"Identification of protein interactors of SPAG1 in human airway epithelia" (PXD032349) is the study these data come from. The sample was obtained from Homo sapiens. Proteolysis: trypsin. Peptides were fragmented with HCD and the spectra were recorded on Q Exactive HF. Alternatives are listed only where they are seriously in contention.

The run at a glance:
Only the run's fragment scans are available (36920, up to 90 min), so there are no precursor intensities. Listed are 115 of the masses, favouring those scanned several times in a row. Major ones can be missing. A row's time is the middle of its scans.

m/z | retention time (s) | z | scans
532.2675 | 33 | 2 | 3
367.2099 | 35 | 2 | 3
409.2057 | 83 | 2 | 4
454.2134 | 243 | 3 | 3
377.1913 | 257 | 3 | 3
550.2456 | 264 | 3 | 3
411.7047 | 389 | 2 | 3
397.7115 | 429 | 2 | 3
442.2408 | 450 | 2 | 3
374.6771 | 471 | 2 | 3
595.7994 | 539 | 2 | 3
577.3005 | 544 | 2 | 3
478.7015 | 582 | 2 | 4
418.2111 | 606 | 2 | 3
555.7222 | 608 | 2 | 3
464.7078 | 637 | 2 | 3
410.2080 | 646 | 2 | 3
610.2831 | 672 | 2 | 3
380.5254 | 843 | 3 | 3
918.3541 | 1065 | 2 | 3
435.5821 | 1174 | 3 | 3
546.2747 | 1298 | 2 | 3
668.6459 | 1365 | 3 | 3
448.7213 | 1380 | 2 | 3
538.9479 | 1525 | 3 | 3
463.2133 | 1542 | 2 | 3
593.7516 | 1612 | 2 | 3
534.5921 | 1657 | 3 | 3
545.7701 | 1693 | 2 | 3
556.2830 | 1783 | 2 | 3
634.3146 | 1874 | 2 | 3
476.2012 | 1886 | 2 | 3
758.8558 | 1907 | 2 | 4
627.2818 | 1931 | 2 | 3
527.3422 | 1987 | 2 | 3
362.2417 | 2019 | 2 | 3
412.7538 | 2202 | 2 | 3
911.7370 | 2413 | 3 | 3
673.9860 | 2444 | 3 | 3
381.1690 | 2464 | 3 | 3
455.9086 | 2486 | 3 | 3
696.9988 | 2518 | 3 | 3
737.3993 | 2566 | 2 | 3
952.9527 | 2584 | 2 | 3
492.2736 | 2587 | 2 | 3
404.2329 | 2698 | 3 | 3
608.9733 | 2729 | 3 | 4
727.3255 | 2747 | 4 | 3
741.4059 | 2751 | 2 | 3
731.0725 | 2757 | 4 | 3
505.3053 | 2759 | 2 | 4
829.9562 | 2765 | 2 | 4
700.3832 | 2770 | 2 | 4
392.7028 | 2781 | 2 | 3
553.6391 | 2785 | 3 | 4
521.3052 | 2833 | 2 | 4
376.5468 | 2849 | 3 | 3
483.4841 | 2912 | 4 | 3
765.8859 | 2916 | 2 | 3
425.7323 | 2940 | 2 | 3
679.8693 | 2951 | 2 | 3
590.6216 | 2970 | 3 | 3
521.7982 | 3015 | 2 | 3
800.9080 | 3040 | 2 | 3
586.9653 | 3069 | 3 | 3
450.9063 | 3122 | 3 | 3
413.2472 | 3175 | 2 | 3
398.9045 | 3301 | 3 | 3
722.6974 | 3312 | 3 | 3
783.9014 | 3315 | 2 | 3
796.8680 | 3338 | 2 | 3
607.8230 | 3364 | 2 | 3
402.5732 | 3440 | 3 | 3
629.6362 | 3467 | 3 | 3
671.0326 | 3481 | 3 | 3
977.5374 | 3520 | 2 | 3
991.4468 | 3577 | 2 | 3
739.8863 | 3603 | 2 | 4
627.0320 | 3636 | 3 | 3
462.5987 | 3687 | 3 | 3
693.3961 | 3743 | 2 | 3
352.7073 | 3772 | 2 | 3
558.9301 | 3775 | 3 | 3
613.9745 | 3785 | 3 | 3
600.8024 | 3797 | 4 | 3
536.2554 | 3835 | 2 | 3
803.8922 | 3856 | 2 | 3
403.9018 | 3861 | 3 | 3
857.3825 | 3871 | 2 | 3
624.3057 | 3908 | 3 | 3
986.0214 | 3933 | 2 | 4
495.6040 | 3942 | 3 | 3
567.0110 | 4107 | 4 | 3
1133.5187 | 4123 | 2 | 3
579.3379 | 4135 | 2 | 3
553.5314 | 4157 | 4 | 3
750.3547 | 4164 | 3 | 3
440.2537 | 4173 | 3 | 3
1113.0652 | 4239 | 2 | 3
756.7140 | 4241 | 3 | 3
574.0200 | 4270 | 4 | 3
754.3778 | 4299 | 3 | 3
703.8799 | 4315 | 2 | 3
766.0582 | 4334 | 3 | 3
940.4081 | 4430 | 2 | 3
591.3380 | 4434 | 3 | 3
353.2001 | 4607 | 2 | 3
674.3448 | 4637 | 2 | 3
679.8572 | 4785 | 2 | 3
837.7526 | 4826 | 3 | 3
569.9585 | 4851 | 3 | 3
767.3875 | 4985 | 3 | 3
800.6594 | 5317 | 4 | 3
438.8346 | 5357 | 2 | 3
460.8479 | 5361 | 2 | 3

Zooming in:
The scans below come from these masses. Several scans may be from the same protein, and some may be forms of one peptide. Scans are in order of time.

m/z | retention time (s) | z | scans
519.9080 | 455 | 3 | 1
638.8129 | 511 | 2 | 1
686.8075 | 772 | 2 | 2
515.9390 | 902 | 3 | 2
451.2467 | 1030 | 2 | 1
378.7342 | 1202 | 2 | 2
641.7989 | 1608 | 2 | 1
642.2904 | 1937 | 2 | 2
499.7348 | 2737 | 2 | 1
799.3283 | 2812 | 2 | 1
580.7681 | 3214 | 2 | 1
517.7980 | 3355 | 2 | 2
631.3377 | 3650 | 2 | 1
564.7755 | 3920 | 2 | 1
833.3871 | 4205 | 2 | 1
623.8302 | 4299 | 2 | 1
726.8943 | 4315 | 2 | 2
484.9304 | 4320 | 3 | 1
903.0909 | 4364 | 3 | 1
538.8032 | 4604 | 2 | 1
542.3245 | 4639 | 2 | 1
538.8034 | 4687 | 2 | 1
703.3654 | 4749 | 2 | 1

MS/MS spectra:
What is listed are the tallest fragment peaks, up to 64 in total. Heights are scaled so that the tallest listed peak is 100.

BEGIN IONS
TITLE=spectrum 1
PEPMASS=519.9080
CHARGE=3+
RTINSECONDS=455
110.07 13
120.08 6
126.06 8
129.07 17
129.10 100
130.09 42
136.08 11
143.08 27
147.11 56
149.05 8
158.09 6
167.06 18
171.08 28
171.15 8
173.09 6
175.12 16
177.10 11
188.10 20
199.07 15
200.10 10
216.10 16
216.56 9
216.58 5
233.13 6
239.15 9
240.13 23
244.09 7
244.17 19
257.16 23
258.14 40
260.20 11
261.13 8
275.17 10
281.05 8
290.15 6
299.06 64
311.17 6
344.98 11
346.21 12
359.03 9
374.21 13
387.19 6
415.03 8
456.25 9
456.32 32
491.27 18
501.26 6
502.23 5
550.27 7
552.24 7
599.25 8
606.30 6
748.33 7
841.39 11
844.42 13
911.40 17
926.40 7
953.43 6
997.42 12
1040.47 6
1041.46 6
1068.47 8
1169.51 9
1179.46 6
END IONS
Candidate: QDPEQDAAAAAESVR, 0.90
From: Mitogen-activated protein kinase kinase kinase 21 (MAP3K21, Q5TCX8)
What each peak is:
257.16,y2-NH3
216.10,a2
175.12,y1
997.42,b10
1068.47,b11
926.40,b9
244.09,b2
1040.47,a11
158.09,y1-NH3

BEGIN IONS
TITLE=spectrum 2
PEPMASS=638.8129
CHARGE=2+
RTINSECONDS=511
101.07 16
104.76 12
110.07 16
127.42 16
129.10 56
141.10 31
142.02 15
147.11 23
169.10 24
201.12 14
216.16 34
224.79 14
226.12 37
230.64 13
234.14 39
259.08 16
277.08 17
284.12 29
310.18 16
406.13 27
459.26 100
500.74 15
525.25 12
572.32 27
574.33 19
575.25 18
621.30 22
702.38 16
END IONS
Candidate: PADQYKDPQSK, 0.99
From: Unconventional myosin-VI (MYO6, Q9UM54)
What each peak is:
459.26,y4
129.10,y1-H2O
234.14,y2
226.12,int. PQ
141.10,a2
284.12,b3
169.10,b2
147.11,y1
575.25,b5
702.38,y6
101.07,imm Q

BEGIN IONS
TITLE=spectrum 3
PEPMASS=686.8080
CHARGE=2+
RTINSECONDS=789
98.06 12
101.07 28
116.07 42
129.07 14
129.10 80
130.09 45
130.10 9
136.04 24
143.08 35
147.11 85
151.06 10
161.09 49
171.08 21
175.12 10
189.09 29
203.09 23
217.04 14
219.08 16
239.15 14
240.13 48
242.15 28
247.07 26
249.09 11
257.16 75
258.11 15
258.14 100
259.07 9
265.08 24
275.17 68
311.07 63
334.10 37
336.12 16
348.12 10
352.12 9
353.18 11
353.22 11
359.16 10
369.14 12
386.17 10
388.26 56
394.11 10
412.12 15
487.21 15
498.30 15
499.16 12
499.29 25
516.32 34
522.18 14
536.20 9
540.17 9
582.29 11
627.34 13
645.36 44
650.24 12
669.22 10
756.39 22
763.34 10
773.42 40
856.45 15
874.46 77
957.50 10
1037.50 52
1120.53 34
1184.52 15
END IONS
Candidate: STM[Oxidation]M[Dioxidation]TQEQIQK, 0.90
From: Unconventional myosin-VI (MYO6, Q9UM54)
What each peak is:
258.14,y2-NH3
147.11,y1
129.10,y1-H2O
874.46,y7
257.16,y2-H2O
275.17,y2
311.07,int. M[Oxidation]M[Dioxidation]
388.26,y3
1037.50,y8
161.09,a2
130.09,y1-NH3
645.36,y5
773.42,y6
1120.53,y9-CH4SO
516.32,y4
189.09,b2
101.07,imm Q
242.15,int. QI
247.07,int. M[Dioxidation]T-H2O
499.29,y4-NH3
265.08,int. M[Dioxidation]T
756.39,y6-NH3
171.08,b2-H2O
336.12,b3
856.45,y7-H2O
487.21,int. TQEQ
498.30,y4-H2O
412.12,int. TM[Oxidation]M[Dioxidation]
1184.52,y9
627.34,y5-H2O
499.16,b4
249.09,int. TM[Oxidation]
394.11,int. TM[Oxidation]M[Dioxidation]-H2O
386.17,int. QEQ
359.16,int. TQE
536.20,b5-CH4SO

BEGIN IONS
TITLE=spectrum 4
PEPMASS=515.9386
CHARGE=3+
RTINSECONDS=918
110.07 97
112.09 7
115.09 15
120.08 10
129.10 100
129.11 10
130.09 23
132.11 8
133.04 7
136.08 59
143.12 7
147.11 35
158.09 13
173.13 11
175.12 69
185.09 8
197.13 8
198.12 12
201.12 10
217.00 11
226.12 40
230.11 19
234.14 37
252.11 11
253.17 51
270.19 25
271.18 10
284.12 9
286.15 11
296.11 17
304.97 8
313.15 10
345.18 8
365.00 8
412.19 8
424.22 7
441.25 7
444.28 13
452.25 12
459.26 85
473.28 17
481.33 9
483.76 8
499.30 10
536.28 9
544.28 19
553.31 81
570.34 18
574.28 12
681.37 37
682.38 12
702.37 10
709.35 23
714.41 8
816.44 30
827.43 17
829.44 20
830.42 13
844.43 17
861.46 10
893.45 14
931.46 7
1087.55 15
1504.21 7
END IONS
Relative to scan 2, this peptide measures about 269.18 Da heavier. Recurring here: scan 2's y1, y2, y4 and y6. Shifted by that mass: scan 2's b3 to 553.31 (b5 here), b5 to 844.43 (b7 here).
Candidate: IRPADQYKDPQSK, 0.99
From: Unconventional myosin-VI (MYO6, Q9UM54)
What each peak is:
129.10,y1-H2O
459.26,y4
553.31,b5
175.12,b3-H2O++
136.08,imm Y
253.17,b2-NH3
226.12,int. PQ
234.14,y2
681.37,b6
147.11,y1
816.44,a7
270.19,b2
130.09,y1-NH3
544.28,b9++
844.43,b7
1087.55,b9
574.28,y5
198.12,int. PQ-CO
129.11,imm R
313.15,int. PQS
702.37,y6
284.12,int. PAD
536.28,b5-NH3
345.18,y3-NH3
112.09,imm R-NH3
424.22,y7-H2O++
441.25,y4-H2O

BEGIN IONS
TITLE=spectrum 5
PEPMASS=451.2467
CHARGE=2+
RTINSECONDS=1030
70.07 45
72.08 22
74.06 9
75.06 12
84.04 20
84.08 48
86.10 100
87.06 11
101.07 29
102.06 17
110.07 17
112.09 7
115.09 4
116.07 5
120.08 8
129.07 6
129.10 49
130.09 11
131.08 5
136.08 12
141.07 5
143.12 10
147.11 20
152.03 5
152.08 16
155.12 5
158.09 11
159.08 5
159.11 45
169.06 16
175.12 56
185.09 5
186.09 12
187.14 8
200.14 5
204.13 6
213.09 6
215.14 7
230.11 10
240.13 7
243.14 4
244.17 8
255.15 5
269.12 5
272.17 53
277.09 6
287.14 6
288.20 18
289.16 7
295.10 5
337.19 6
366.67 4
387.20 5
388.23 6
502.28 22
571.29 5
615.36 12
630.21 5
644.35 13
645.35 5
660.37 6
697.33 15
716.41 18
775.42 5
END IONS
Candidate: GQTLNVNR, 0.99
From: Pre-rRNA-processing protein TSR1 homolog (TSR1, Q2NL82)
What each peak is:
86.10,imm L/I
175.12,y1
101.07,imm Q
72.08,imm V
502.28,y4
84.04,imm Q-NH3
716.41,y6
169.06,b2-NH3
186.09,b2
615.36,y5
158.09,a2
87.06,imm N
74.06,imm T
112.09,imm R-NH3
289.16,y2
388.23,y3
287.14,b3
269.12,b3-H2O

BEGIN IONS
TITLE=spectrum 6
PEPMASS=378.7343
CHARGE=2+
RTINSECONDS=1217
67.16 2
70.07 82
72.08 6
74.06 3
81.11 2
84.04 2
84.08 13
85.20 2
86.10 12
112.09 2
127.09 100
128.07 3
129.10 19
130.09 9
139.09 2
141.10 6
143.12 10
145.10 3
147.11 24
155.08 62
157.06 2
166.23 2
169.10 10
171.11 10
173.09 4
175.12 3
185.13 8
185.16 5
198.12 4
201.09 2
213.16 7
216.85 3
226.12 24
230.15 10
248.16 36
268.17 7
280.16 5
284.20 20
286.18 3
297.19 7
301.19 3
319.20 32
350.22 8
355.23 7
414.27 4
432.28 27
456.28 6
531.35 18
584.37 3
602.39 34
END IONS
Candidate: GPAVLATK, 0.99
From: Unconventional myosin-VI (MYO6, Q9UM54)
What each peak is:
127.09,a2
70.07,imm P
155.08,b2
248.16,y2
602.39,y6
319.20,y3
432.28,y4
226.12,b3
147.11,y1
284.20,int. AVL
129.10,y1-H2O
531.35,y5
84.08,imm K-NH3
86.10,imm L/I
143.12,int. AV-CO
230.15,y2-H2O
169.10,int. PA
171.11,int. AV
130.09,y1-NH3
350.22,y7++
185.13,int. LA
213.16,int. VL
268.17,int. PAV
355.23,int. AVLA
72.08,imm V
141.10,int. PA-CO
185.16,int. VL-CO
198.12,a3
414.27,y4-H2O
173.09,int. AT
301.19,y3-H2O
145.10,int. AT-CO
74.06,imm T
286.18,int. LAT

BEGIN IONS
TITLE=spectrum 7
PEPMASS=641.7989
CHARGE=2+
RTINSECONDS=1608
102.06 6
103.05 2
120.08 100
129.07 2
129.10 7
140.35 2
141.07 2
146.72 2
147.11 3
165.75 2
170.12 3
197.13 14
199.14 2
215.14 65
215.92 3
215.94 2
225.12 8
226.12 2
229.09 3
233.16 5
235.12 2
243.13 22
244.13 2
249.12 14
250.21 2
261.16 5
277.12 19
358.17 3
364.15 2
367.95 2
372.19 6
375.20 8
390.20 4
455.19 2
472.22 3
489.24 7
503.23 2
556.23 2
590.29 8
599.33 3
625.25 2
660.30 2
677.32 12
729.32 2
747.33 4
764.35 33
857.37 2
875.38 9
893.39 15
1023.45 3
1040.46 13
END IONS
Candidate: ELFESSTNNNK, 0.99
From: Unconventional myosin-VI (MYO6, Q9UM54)
What each peak is:
120.08,imm F
215.14,a2
764.35,y7
243.13,b2
277.12,int. FE
893.39,y8
249.12,int. FE-CO
1040.46,y9
677.32,y6
875.38,y8-H2O
375.20,y3
590.29,y5
225.12,b2-H2O
129.10,y1-H2O
489.24,y4
372.19,b3-H2O
102.06,a1
261.16,y2
747.33,y7-NH3
390.20,b3
1023.45,y9-NH3
229.09,int. NN
472.22,y4-NH3
358.17,y3-NH3
147.11,y1
244.13,y2-NH3
364.15,int. FES
660.30,y6-NH3

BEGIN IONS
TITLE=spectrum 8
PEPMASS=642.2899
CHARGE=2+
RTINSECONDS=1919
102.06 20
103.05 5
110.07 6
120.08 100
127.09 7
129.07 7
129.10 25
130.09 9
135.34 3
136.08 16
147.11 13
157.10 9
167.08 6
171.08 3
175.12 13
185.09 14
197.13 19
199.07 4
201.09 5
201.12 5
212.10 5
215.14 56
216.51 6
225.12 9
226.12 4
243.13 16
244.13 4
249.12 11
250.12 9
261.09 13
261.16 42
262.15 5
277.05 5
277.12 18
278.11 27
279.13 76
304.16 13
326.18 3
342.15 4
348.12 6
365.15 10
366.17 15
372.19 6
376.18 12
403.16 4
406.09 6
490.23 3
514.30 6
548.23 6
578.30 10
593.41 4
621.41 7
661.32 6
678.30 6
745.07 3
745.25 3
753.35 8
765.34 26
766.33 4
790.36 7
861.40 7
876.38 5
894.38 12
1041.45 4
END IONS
Compared with scan 7, this peptide measures about 0.98 Da heavier. Shared peaks include that scan's b2, y1 and y2. Shifted by that mass: scan 7's y3 to 376.18, y4 to 490.23, y6 to 678.30, y7 to 765.34, y8 to 894.38.
Candidate: ELFESSTNN[Deamidated]NK, 0.95
From: Unconventional myosin-VI (MYO6, Q9UM54)
What each peak is:
120.08,imm F
215.14,a2
261.16,y2
765.34,y7
129.10,y1-H2O
102.06,a1
277.12,int. FE
243.13,b2
147.11,y1
376.18,y3
894.38,y8
249.12,int. FE-CO
130.09,y1-NH3
225.12,b2-H2O
372.19,b3-H2O
678.30,y6
876.38,y8-H2O
244.13,y2-NH3
1041.45,y9
490.23,y4

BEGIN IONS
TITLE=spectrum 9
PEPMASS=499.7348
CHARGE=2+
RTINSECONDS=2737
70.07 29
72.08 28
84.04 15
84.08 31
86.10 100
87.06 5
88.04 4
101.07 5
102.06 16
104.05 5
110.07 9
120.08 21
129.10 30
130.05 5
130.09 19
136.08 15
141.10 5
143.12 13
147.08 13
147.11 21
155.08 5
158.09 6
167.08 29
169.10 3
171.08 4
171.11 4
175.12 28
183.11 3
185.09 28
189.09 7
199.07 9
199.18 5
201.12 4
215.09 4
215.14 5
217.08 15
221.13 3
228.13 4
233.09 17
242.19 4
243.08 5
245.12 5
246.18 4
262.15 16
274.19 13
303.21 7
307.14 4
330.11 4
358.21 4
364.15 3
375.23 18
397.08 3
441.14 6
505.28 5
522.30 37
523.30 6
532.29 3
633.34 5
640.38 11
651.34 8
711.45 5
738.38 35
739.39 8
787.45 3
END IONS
Candidate: EMSEFLSR, 0.99
From: Unconventional myosin-VI (MYO6, Q9UM54)
What each peak is:
86.10,imm L/I
522.30,y4
738.38,y6
175.12,y1
120.08,imm F
375.23,y3
233.09,a2
102.06,a1
262.15,y2
84.04,imm E-H2O
217.08,int. SE
199.07,int. SE-H2O
651.34,y5
189.09,int. SE-CO
158.09,y1-NH3
245.12,y2-NH3
104.05,imm M
633.34,y5-H2O
243.08,b2-H2O
505.28,y4-NH3
330.11,b3-H2O
201.12,int. LS
358.21,y3-NH3
183.11,int. LS-H2O
364.15,int. SEF

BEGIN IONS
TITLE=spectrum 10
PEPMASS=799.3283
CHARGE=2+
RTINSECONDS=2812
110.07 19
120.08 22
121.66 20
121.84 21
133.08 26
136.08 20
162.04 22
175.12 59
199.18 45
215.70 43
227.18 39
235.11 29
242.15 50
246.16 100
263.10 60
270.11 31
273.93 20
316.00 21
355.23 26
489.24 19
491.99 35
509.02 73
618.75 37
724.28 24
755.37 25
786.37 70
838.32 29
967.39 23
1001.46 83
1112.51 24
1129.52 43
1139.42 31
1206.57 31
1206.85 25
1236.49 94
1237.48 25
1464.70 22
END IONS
Candidate: FDVPGDENAEM[Dioxidation]DAR, 0.85
From: Ras GTPase-activating-like protein IQGAP1 (IQGAP1, P46940)
What each peak is:
246.16,y2
1236.49,y11
263.10,b2
175.12,y1
618.75,y11++
1139.42,y10
270.11,int. PGD
235.11,a2
838.32,y7
1237.48,b11
724.28,y6
967.39,y8
120.08,imm F

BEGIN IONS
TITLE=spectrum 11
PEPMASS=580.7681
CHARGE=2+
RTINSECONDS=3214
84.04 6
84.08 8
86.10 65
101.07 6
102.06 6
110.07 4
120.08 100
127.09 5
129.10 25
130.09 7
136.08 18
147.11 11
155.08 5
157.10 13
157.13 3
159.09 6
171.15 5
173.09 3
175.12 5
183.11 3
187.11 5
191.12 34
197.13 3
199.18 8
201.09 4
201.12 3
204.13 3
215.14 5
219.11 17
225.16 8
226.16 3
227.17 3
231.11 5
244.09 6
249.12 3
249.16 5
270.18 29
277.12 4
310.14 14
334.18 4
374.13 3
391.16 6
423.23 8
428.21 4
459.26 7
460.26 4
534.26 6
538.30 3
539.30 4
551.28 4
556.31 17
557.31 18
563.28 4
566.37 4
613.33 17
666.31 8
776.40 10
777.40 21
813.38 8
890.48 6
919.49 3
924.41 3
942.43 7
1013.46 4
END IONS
Candidate: FAEFDQIM[Dioxidation]K, 0.90
From: Unconventional myosin-VI (MYO6, Q9UM54)
What each peak is:
120.08,imm F
86.10,imm L/I
191.12,a2
129.10,y1-H2O
219.11,b2
310.14,y2
147.11,y1
423.23,y3
84.08,imm K-NH3
813.38,y6
666.31,y5
942.43,y7
130.09,y1-NH3
84.04,imm E-H2O
102.06,imm E
391.16,int. FDQ
101.07,imm Q
244.09,int. DQ
534.26,y4-NH3
1013.46,y8
277.12,int. EF
551.28,y4
201.09,int. AE
924.41,y7-H2O
249.12,int. EF-CO
173.09,int. AE-CO

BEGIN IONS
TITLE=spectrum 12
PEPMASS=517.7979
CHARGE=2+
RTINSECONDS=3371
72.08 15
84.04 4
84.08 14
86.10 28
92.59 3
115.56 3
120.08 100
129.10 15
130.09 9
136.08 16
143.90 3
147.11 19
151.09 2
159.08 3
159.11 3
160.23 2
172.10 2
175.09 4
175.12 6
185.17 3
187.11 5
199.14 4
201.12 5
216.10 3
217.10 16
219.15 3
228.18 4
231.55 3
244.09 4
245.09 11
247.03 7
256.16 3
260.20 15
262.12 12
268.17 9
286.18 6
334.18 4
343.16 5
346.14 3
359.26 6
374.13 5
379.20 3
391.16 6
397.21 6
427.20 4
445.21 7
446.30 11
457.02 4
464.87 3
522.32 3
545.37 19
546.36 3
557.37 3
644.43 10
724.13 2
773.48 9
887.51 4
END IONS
Candidate: FNEVVSVLK, 0.99
From: Unconventional myosin-VI (MYO6, Q9UM54)
What each peak is:
120.08,imm F
86.10,imm L/I
545.37,y5
147.11,y1
260.20,y2
129.10,y1-H2O
72.08,imm V
84.08,imm K-NH3
262.12,b2
446.30,y4
245.09,b2-NH3
644.43,y6
773.48,y7
268.17,int. VVS-H2O
130.09,y1-NH3
359.26,y3
286.18,int. VVS
391.16,b3
187.11,int. VS
343.16,int. NEV
374.13,b3-NH3
84.04,imm E-H2O
199.14,int. VV
244.09,int. NE
887.51,y8
216.10,int. NE-CO
159.11,int. VS-CO

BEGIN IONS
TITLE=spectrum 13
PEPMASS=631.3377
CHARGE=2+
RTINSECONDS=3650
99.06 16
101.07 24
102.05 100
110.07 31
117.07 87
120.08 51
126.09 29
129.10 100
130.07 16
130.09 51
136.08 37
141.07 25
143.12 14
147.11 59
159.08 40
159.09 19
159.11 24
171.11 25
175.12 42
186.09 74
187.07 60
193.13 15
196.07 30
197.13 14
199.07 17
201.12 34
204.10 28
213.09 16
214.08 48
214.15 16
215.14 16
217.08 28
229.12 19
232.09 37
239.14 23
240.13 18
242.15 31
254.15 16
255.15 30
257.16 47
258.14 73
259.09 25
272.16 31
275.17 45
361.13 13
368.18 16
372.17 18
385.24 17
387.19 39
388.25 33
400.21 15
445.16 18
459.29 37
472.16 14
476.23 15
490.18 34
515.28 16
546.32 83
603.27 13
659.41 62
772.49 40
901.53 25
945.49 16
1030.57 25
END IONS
Candidate: [Carbamidomethyl]-SSEELLSALQK, 0.70
From: Unconventional myosin-VI (MYO6, Q9UM54), if the peptide is right
What each peak is:
102.05,imm E
129.10,y1-H2O
117.07,a1
546.32,y5
258.14,y2-NH3
659.41,y6
147.11,y1
130.09,y1-NH3
214.08,b2-H2O
275.17,y2
772.49,y7
459.29,y4
232.09,b2
490.18,b4
388.25,y3
272.16,int. LSA
204.10,a2
901.53,y8
1030.57,y9
101.07,imm Q
372.17,int. EEL
385.24,int. LLSA
472.16,b4-H2O
361.13,b3
603.27,b5

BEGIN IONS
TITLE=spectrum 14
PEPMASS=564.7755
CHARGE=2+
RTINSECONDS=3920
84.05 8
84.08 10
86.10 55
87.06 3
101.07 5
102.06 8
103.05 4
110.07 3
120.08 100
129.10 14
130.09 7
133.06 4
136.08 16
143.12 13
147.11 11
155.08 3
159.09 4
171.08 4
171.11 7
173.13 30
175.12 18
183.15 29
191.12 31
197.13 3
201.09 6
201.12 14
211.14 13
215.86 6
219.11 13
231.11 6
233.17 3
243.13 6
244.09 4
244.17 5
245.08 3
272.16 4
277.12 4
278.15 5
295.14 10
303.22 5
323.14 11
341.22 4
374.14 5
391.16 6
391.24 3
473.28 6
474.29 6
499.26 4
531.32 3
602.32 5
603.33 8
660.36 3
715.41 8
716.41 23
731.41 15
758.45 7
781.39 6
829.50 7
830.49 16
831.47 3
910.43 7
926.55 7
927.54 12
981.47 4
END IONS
Relative to scan 11, the neutral mass is about 31.99 Da lighter. Shared peaks include that scan's b2 and y1. Moved by the same mass: scan 11's y2 to 278.15, y3 to 391.24, y6 to 781.39, y7 to 910.43, y8 to 981.47.
Candidate: FAEFDQIMK, 0.99
From: Unconventional myosin-VI (MYO6, Q9UM54)
What each peak is:
120.08,imm F
86.10,imm L/I
191.12,a2
129.10,y1-H2O
219.11,b2
147.11,y1
84.08,imm K-NH3
84.05,imm E-H2O
102.06,imm E
910.43,y7
130.09,y1-NH3
781.39,y6
391.16,int. FDQ
278.15,y2
101.07,imm Q
981.47,y8
391.24,y3

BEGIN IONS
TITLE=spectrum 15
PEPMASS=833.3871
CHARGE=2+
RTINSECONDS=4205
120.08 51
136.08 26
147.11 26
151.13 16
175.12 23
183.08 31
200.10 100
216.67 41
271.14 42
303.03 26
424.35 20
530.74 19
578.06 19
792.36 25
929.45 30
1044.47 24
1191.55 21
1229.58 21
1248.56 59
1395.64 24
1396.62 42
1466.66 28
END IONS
Candidate: AQAFGFDQTFQSYR, 0.99
From: Cilia- and flagella-associated protein 300 (CFAP300, Q9BRQ4)
What each peak is:
200.10,b2
1248.56,y10
120.08,imm F
271.14,b3
183.08,b2-NH3
929.45,y7
1466.66,y12
136.08,imm Y
1395.64,y11
1044.47,y8
175.12,y1
1191.55,y9

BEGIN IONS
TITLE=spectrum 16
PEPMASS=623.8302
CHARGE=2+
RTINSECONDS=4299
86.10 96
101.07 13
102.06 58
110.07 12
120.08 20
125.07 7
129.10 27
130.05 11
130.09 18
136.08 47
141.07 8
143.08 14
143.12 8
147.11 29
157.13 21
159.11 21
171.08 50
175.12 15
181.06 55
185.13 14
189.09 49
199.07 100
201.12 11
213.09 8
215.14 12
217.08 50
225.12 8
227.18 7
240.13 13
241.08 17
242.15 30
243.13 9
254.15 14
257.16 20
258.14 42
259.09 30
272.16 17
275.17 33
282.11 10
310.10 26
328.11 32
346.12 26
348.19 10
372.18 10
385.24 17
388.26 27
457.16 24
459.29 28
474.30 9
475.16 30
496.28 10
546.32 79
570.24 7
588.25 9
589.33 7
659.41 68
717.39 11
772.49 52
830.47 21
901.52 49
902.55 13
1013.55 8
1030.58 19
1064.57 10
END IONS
Candidate: [Acetyl]-SSEELLSALQK, 0.70
From: Unconventional myosin-VI (MYO6, Q9UM54), if the peptide is right
What each peak is:
199.07,b2-H2O
86.10,imm L/I
546.32,y5
659.41,y6
102.06,a1
772.49,y7
217.08,b2
901.52,y8
189.09,a2
258.14,y2-NH3
275.17,y2
328.11,b3-H2O
242.15,int. LQ
259.09,int. EE
475.16,b4
147.11,y1
459.29,y4
388.26,y3
129.10,y1-H2O
346.12,b3
457.16,b4-H2O
157.13,int. AL-CO
257.16,y2-H2O
1030.58,y9
130.09,y1-NH3
241.08,int. EE-H2O
272.16,int. LSA
385.24,int. LLSA
254.15,int. LSA-H2O
185.13,int. AL
101.07,imm Q
215.14,int. EL-CO
201.12,int. LS
130.05,b1
372.18,int. EEL
243.13,int. EL
588.25,b5
1013.55,y9-NH3
225.12,int. EL-H2O
570.24,b5-H2O
227.18,int. LL

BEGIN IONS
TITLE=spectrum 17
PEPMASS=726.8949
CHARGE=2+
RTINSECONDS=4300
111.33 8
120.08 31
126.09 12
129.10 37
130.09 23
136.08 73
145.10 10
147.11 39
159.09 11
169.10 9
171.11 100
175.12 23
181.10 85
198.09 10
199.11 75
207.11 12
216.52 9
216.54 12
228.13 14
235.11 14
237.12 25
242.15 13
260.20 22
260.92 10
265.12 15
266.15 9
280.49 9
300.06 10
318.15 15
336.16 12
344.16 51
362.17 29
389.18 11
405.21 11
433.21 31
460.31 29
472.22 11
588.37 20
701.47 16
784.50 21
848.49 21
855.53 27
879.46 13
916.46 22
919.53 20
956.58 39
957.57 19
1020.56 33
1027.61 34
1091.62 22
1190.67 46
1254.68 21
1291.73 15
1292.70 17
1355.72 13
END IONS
Candidate: PTYATAM[Oxidation]LQSLLK, 0.99
From: Unconventional myosin-VI (MYO6, Q9UM54)
What each peak is:
171.11,a2
181.10,b2-H2O
199.11,b2
136.08,imm Y
344.16,b3-H2O
1190.67,y11-CH4SO
147.11,y1
956.58,y9-CH4SO
129.10,y1-H2O
1027.61,y10-CH4SO
433.21,b4
362.17,b3
460.31,y4
855.53,y8-CH4SO
237.12,int. TY-CO
130.09,y1-NH3
1091.62,y10
260.20,y2
848.49,y7
1254.68,y11
919.53,y8
588.37,y5
1291.73,y12-CH4SO
265.12,int. TY
318.15,int. TYA-H2O
235.11,int. YA
242.15,int. LQ
1355.72,y12
207.11,int. YA-CO
336.16,int. TYA
389.18,int. M[Oxidation]LQ
405.21,a4

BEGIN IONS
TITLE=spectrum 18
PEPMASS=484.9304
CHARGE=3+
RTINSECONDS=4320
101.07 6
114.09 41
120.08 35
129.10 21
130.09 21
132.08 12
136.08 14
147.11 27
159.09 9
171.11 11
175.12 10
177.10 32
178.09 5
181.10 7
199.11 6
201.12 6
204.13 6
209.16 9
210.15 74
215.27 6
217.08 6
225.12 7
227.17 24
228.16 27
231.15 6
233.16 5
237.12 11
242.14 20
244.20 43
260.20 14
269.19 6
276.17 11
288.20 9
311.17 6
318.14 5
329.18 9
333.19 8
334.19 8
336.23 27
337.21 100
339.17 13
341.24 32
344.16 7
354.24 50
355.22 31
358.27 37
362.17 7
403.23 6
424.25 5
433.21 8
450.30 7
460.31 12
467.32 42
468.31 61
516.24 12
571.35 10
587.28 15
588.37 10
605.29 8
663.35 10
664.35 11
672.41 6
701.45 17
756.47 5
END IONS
The same neutral mass as scan 17, in a different charge state and at about the same time. The peaks in common include that scan's b2, b3, b4, y1, y2, y4 and y5.
Candidate: PTYATAM[Oxidation]LQSLLK, 0.99
From: Unconventional myosin-VI (MYO6, Q9UM54)
What each peak is:
147.11,y1
129.10,y1-H2O
130.09,y1-NH3
701.45,y6
587.28,b6-H2O
136.08,imm Y
260.20,y2
460.31,y4
171.11,a2
571.35,y5-NH3
588.37,y5
605.29,b6
433.21,b4
344.16,b3-H2O
362.17,b3
181.10,b2-H2O
101.07,imm Q
199.11,b2

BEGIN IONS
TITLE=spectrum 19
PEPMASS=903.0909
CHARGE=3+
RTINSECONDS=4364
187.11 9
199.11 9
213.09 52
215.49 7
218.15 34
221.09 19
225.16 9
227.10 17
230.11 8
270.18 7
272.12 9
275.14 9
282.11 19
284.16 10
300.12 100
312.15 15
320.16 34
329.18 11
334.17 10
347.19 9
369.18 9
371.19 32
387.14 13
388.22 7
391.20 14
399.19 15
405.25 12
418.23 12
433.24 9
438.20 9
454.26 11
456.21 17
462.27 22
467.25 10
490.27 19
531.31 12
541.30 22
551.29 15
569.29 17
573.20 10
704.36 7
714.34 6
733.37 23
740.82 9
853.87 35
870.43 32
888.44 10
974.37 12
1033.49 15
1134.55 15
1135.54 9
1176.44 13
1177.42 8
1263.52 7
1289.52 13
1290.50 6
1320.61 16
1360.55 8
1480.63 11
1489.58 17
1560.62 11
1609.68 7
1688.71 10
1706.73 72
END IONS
Candidate: SPDVGLYGVIPEC[Carbamidomethyl]GETYHSDLAEAK, 0.99
From: Ras GTPase-activating-like protein IQGAP1 (IQGAP1, P46940)
What each peak is:
300.12,b3
1706.73,y15
213.09,int. PD
853.87,y15++
218.15,y2
320.16,int. YGV
371.19,a4
870.43,y8
733.37,y7
541.30,a6
221.09,int. YG
282.11,b3-H2O
227.10,int. PE
456.21,b5
569.29,b6
1320.61,y12
312.15,int. PDV
399.19,b4
1134.55,y10
551.29,b6-H2O
1033.49,y9
391.20,int. GLYG
387.14,int. PEC[Carbamidomethyl]
531.31,y5
418.23,y4
329.18,y3-H2O
1480.63,y13
573.20,int. PEC[Carbamidomethyl]GE
888.44,b9
1688.71,y15-H2O
334.17,int. GLY
199.11,int. PE-CO
272.12,a3
347.19,y3
369.18,int. PDVG
433.24,int. VGLY
438.20,b5-H2O
740.82,y13++
270.18,int. VGL
1609.68,y14
714.34,b7-H2O

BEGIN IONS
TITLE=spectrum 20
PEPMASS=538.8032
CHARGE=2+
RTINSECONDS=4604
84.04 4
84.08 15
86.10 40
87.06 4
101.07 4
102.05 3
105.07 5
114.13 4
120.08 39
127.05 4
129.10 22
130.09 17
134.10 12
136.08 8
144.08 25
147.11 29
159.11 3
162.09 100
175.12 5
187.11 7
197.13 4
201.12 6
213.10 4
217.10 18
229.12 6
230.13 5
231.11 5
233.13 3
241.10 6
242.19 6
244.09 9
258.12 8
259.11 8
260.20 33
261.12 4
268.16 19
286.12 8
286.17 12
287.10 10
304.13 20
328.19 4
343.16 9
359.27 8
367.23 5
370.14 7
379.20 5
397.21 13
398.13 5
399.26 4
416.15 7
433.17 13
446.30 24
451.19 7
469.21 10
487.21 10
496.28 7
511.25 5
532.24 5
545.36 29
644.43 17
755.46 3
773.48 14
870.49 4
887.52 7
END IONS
Against scan 12, the neutral mass is about 42.01 Da heavier. Recurring here: that scan's y1, y2, y3, y4, y5, y6, y7 and y8. Moved by the same mass: scan 12's b2 to 304.13, b3 to 433.17.
Candidate: [Acetyl]-FNEVVSVLK, 0.80
From: Unconventional myosin-VI (MYO6, Q9UM54), if the peptide is right
What each peak is:
162.09,a1
86.10,imm L/I
120.08,imm F
260.20,y2
147.11,y1
545.36,y5
446.30,y4
129.10,y1-H2O
304.13,b2
268.16,int. VVS-H2O
644.43,y6
130.09,y1-NH3
84.08,imm K-NH3
773.48,y7
433.17,b3
286.17,int. VVS
287.10,b2-NH3
343.16,int. NEV
244.09,int. NE
359.27,y3
286.12,b2-H2O
187.11,int. VS
887.52,y8
416.15,b3-NH3
229.12,int. EV
201.12,int. EV-CO
242.19,y2-H2O
532.24,b4
328.19,int. EVV
87.06,imm N
84.04,imm E-H2O
399.26,int. VSVL
870.49,y8-NH3
159.11,int. VS-CO
755.46,y7-H2O
102.05,imm E

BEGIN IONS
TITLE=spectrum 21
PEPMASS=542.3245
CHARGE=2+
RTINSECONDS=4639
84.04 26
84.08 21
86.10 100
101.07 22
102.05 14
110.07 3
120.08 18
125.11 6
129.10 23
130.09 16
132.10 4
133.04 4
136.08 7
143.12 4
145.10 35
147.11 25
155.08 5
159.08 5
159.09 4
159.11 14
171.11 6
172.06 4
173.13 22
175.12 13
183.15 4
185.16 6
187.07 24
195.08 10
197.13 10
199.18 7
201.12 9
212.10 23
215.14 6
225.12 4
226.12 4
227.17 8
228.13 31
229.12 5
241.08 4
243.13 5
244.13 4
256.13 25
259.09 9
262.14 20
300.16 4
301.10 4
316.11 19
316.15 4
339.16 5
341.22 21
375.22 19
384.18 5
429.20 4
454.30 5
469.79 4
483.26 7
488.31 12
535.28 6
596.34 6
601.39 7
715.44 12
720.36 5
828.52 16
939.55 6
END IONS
Candidate: [Delta:H(2)C(2)]-TQLNLLLDK, 0.90
From: Unconventional myosin-VI (MYO6, Q9UM54)
What each peak is:
86.10,imm L/I
228.13,a2
84.04,imm Q-NH3
147.11,y1
256.13,b2
129.10,y1-H2O
101.07,imm Q
84.08,imm K-NH3
341.22,a3
262.14,y2
375.22,y3
828.52,y7
130.09,y1-NH3
488.31,y4
715.44,y6
201.12,int. LD-CO
227.17,int. LL
483.26,b4
199.18,int. LL-CO
601.39,y5
939.55,y8-NH3
596.34,b5
454.30,int. LNLL
229.12,int. LD
469.79,y8-H2O++
244.13,y2-H2O

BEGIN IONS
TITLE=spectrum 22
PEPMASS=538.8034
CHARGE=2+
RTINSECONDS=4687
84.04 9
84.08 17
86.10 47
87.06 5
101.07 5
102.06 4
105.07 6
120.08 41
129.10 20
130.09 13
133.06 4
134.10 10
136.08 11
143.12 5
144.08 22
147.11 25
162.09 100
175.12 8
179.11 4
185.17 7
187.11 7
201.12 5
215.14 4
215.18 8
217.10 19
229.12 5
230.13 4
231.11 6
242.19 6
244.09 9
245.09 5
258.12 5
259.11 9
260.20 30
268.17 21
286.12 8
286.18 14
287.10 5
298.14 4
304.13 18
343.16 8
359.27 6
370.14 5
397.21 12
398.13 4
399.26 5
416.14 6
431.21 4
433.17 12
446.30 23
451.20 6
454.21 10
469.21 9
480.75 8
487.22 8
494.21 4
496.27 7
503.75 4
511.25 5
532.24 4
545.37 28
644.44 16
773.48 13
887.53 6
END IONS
Against scan 12, the neutral mass is about 42.01 Da heavier. Shared peaks include scan 12's y1, y2, y3, y4, y5, y6, y7 and y8. Shifted by that mass: that scan's b2 to 304.13, b3 to 433.17.
Candidate: [Acetyl]-FNEVVSVLK, 0.85
From: Unconventional myosin-VI (MYO6, Q9UM54)
What each peak is:
162.09,a1
86.10,imm L/I
120.08,imm F
260.20,y2
545.37,y5
147.11,y1
446.30,y4
268.17,int. VVS-H2O
129.10,y1-H2O
304.13,b2
84.08,imm K-NH3
644.44,y6
286.18,int. VVS
773.48,y7
130.09,y1-NH3
433.17,b3
84.04,imm E-H2O
244.09,int. NE
286.12,b2-H2O
343.16,int. NEV
187.11,int. VS
242.19,y2-H2O
887.53,y8
359.27,y3
416.14,b3-NH3
399.26,int. VSVL
229.12,int. EV
87.06,imm N
201.12,int. EV-CO
532.24,b4
102.06,imm E
215.14,y4-NH3++

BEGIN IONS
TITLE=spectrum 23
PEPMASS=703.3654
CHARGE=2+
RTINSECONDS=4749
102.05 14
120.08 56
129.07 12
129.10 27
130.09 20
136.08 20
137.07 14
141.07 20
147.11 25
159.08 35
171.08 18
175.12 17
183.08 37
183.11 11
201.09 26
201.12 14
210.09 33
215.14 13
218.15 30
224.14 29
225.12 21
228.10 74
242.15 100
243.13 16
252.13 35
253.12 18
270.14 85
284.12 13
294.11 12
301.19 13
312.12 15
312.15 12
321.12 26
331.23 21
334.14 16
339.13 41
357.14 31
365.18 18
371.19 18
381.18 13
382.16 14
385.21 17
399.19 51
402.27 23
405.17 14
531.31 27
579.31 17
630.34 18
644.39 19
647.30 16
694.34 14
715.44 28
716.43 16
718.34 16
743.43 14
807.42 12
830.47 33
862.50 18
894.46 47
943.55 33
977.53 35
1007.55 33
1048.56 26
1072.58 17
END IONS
Candidate: [Acetyl]-NLEISIDTLM[Oxidation]AK, 0.40
From: Unconventional myosin-VI (MYO6, Q9UM54), if the peptide is right
What each peak is:
242.15,a2
270.14,b2
399.19,b3
894.46,y8
252.13,b2-H2O
830.47,y8-CH4SO
1007.55,y9
218.15,y2
129.10,y1-H2O
147.11,y1
130.09,y1-NH3
365.18,y3
630.34,y6-CH4SO
371.19,a3
253.12,b2-NH3
579.31,y5
201.12,y2-NH3
102.05,imm E
694.34,y6
382.16,b3-NH3
743.43,y7-CH4SO
381.18,b3-H2O
301.19,y3-CH4SO
129.07,a1
807.42,y7

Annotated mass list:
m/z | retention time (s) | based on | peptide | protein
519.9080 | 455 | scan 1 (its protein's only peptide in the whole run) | QDPEQDAAAAAESVR | MAP3K21 (rests on one peptide)
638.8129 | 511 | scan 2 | PADQYKDPQSK | MYO6
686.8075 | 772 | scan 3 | STM[Oxidation]M[Dioxidation]TQEQIQK | MYO6
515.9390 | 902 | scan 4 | IRPADQYKDPQSK | MYO6
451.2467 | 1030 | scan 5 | GQTLNVNR | TSR1
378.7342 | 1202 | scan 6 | GPAVLATK | MYO6
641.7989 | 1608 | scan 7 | ELFESSTNNNK | MYO6
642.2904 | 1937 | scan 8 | ELFESSTNN[Deamidated]NK | MYO6
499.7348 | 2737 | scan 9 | EMSEFLSR | MYO6
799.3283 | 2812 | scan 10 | FDVPGDENAEM[Dioxidation]DAR | IQGAP1
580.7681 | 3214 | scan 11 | FAEFDQIM[Dioxidation]K | MYO6
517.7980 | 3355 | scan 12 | FNEVVSVLK | MYO6
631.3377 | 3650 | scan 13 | [Carbamidomethyl]-SSEELLSALQK (uncertain) | MYO6, if the peptide is right
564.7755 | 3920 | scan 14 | FAEFDQIMK | MYO6
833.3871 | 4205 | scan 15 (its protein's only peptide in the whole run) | AQAFGFDQTFQSYR | CFAP300 (rests on one peptide)
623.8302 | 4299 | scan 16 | [Acetyl]-SSEELLSALQK (uncertain) | MYO6, if the peptide is right
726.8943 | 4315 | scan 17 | PTYATAM[Oxidation]LQSLLK | MYO6
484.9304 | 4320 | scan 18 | PTYATAM[Oxidation]LQSLLK | MYO6
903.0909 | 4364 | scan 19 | SPDVGLYGVIPEC[Carbamidomethyl]GETYHSDLAEAK | IQGAP1
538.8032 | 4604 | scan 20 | [Acetyl]-FNEVVSVLK (uncertain) | MYO6, if the peptide is right
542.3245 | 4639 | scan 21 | [Delta:H(2)C(2)]-TQLNLLLDK | MYO6
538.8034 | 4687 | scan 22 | [Acetyl]-FNEVVSVLK | MYO6
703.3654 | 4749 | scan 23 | [Acetyl]-NLEISIDTLM[Oxidation]AK (only a guess) | MYO6, if the peptide is right

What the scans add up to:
- Scans 2, 3, 4, 6, 7, 8, 9, 11, 12, 14, 17, 18, 21 and 22: 10 peptides of Unconventional myosin-VI (MYO6, Q9UM54). These scans cover residues 619-629, 649-657, 763-771, 853-861, 887-897, 1061-1076, 1185-1197 and 1282-1294 of its 1294 residues. Scans 13, 16, 20 and 23 may belong here too.
- Scans 10 and 19: 2 peptides of Ras GTPase-activating-like protein IQGAP1 (IQGAP1, P46940). These scans cover residues 648-672 and 1369-1382 of its 1657 residues.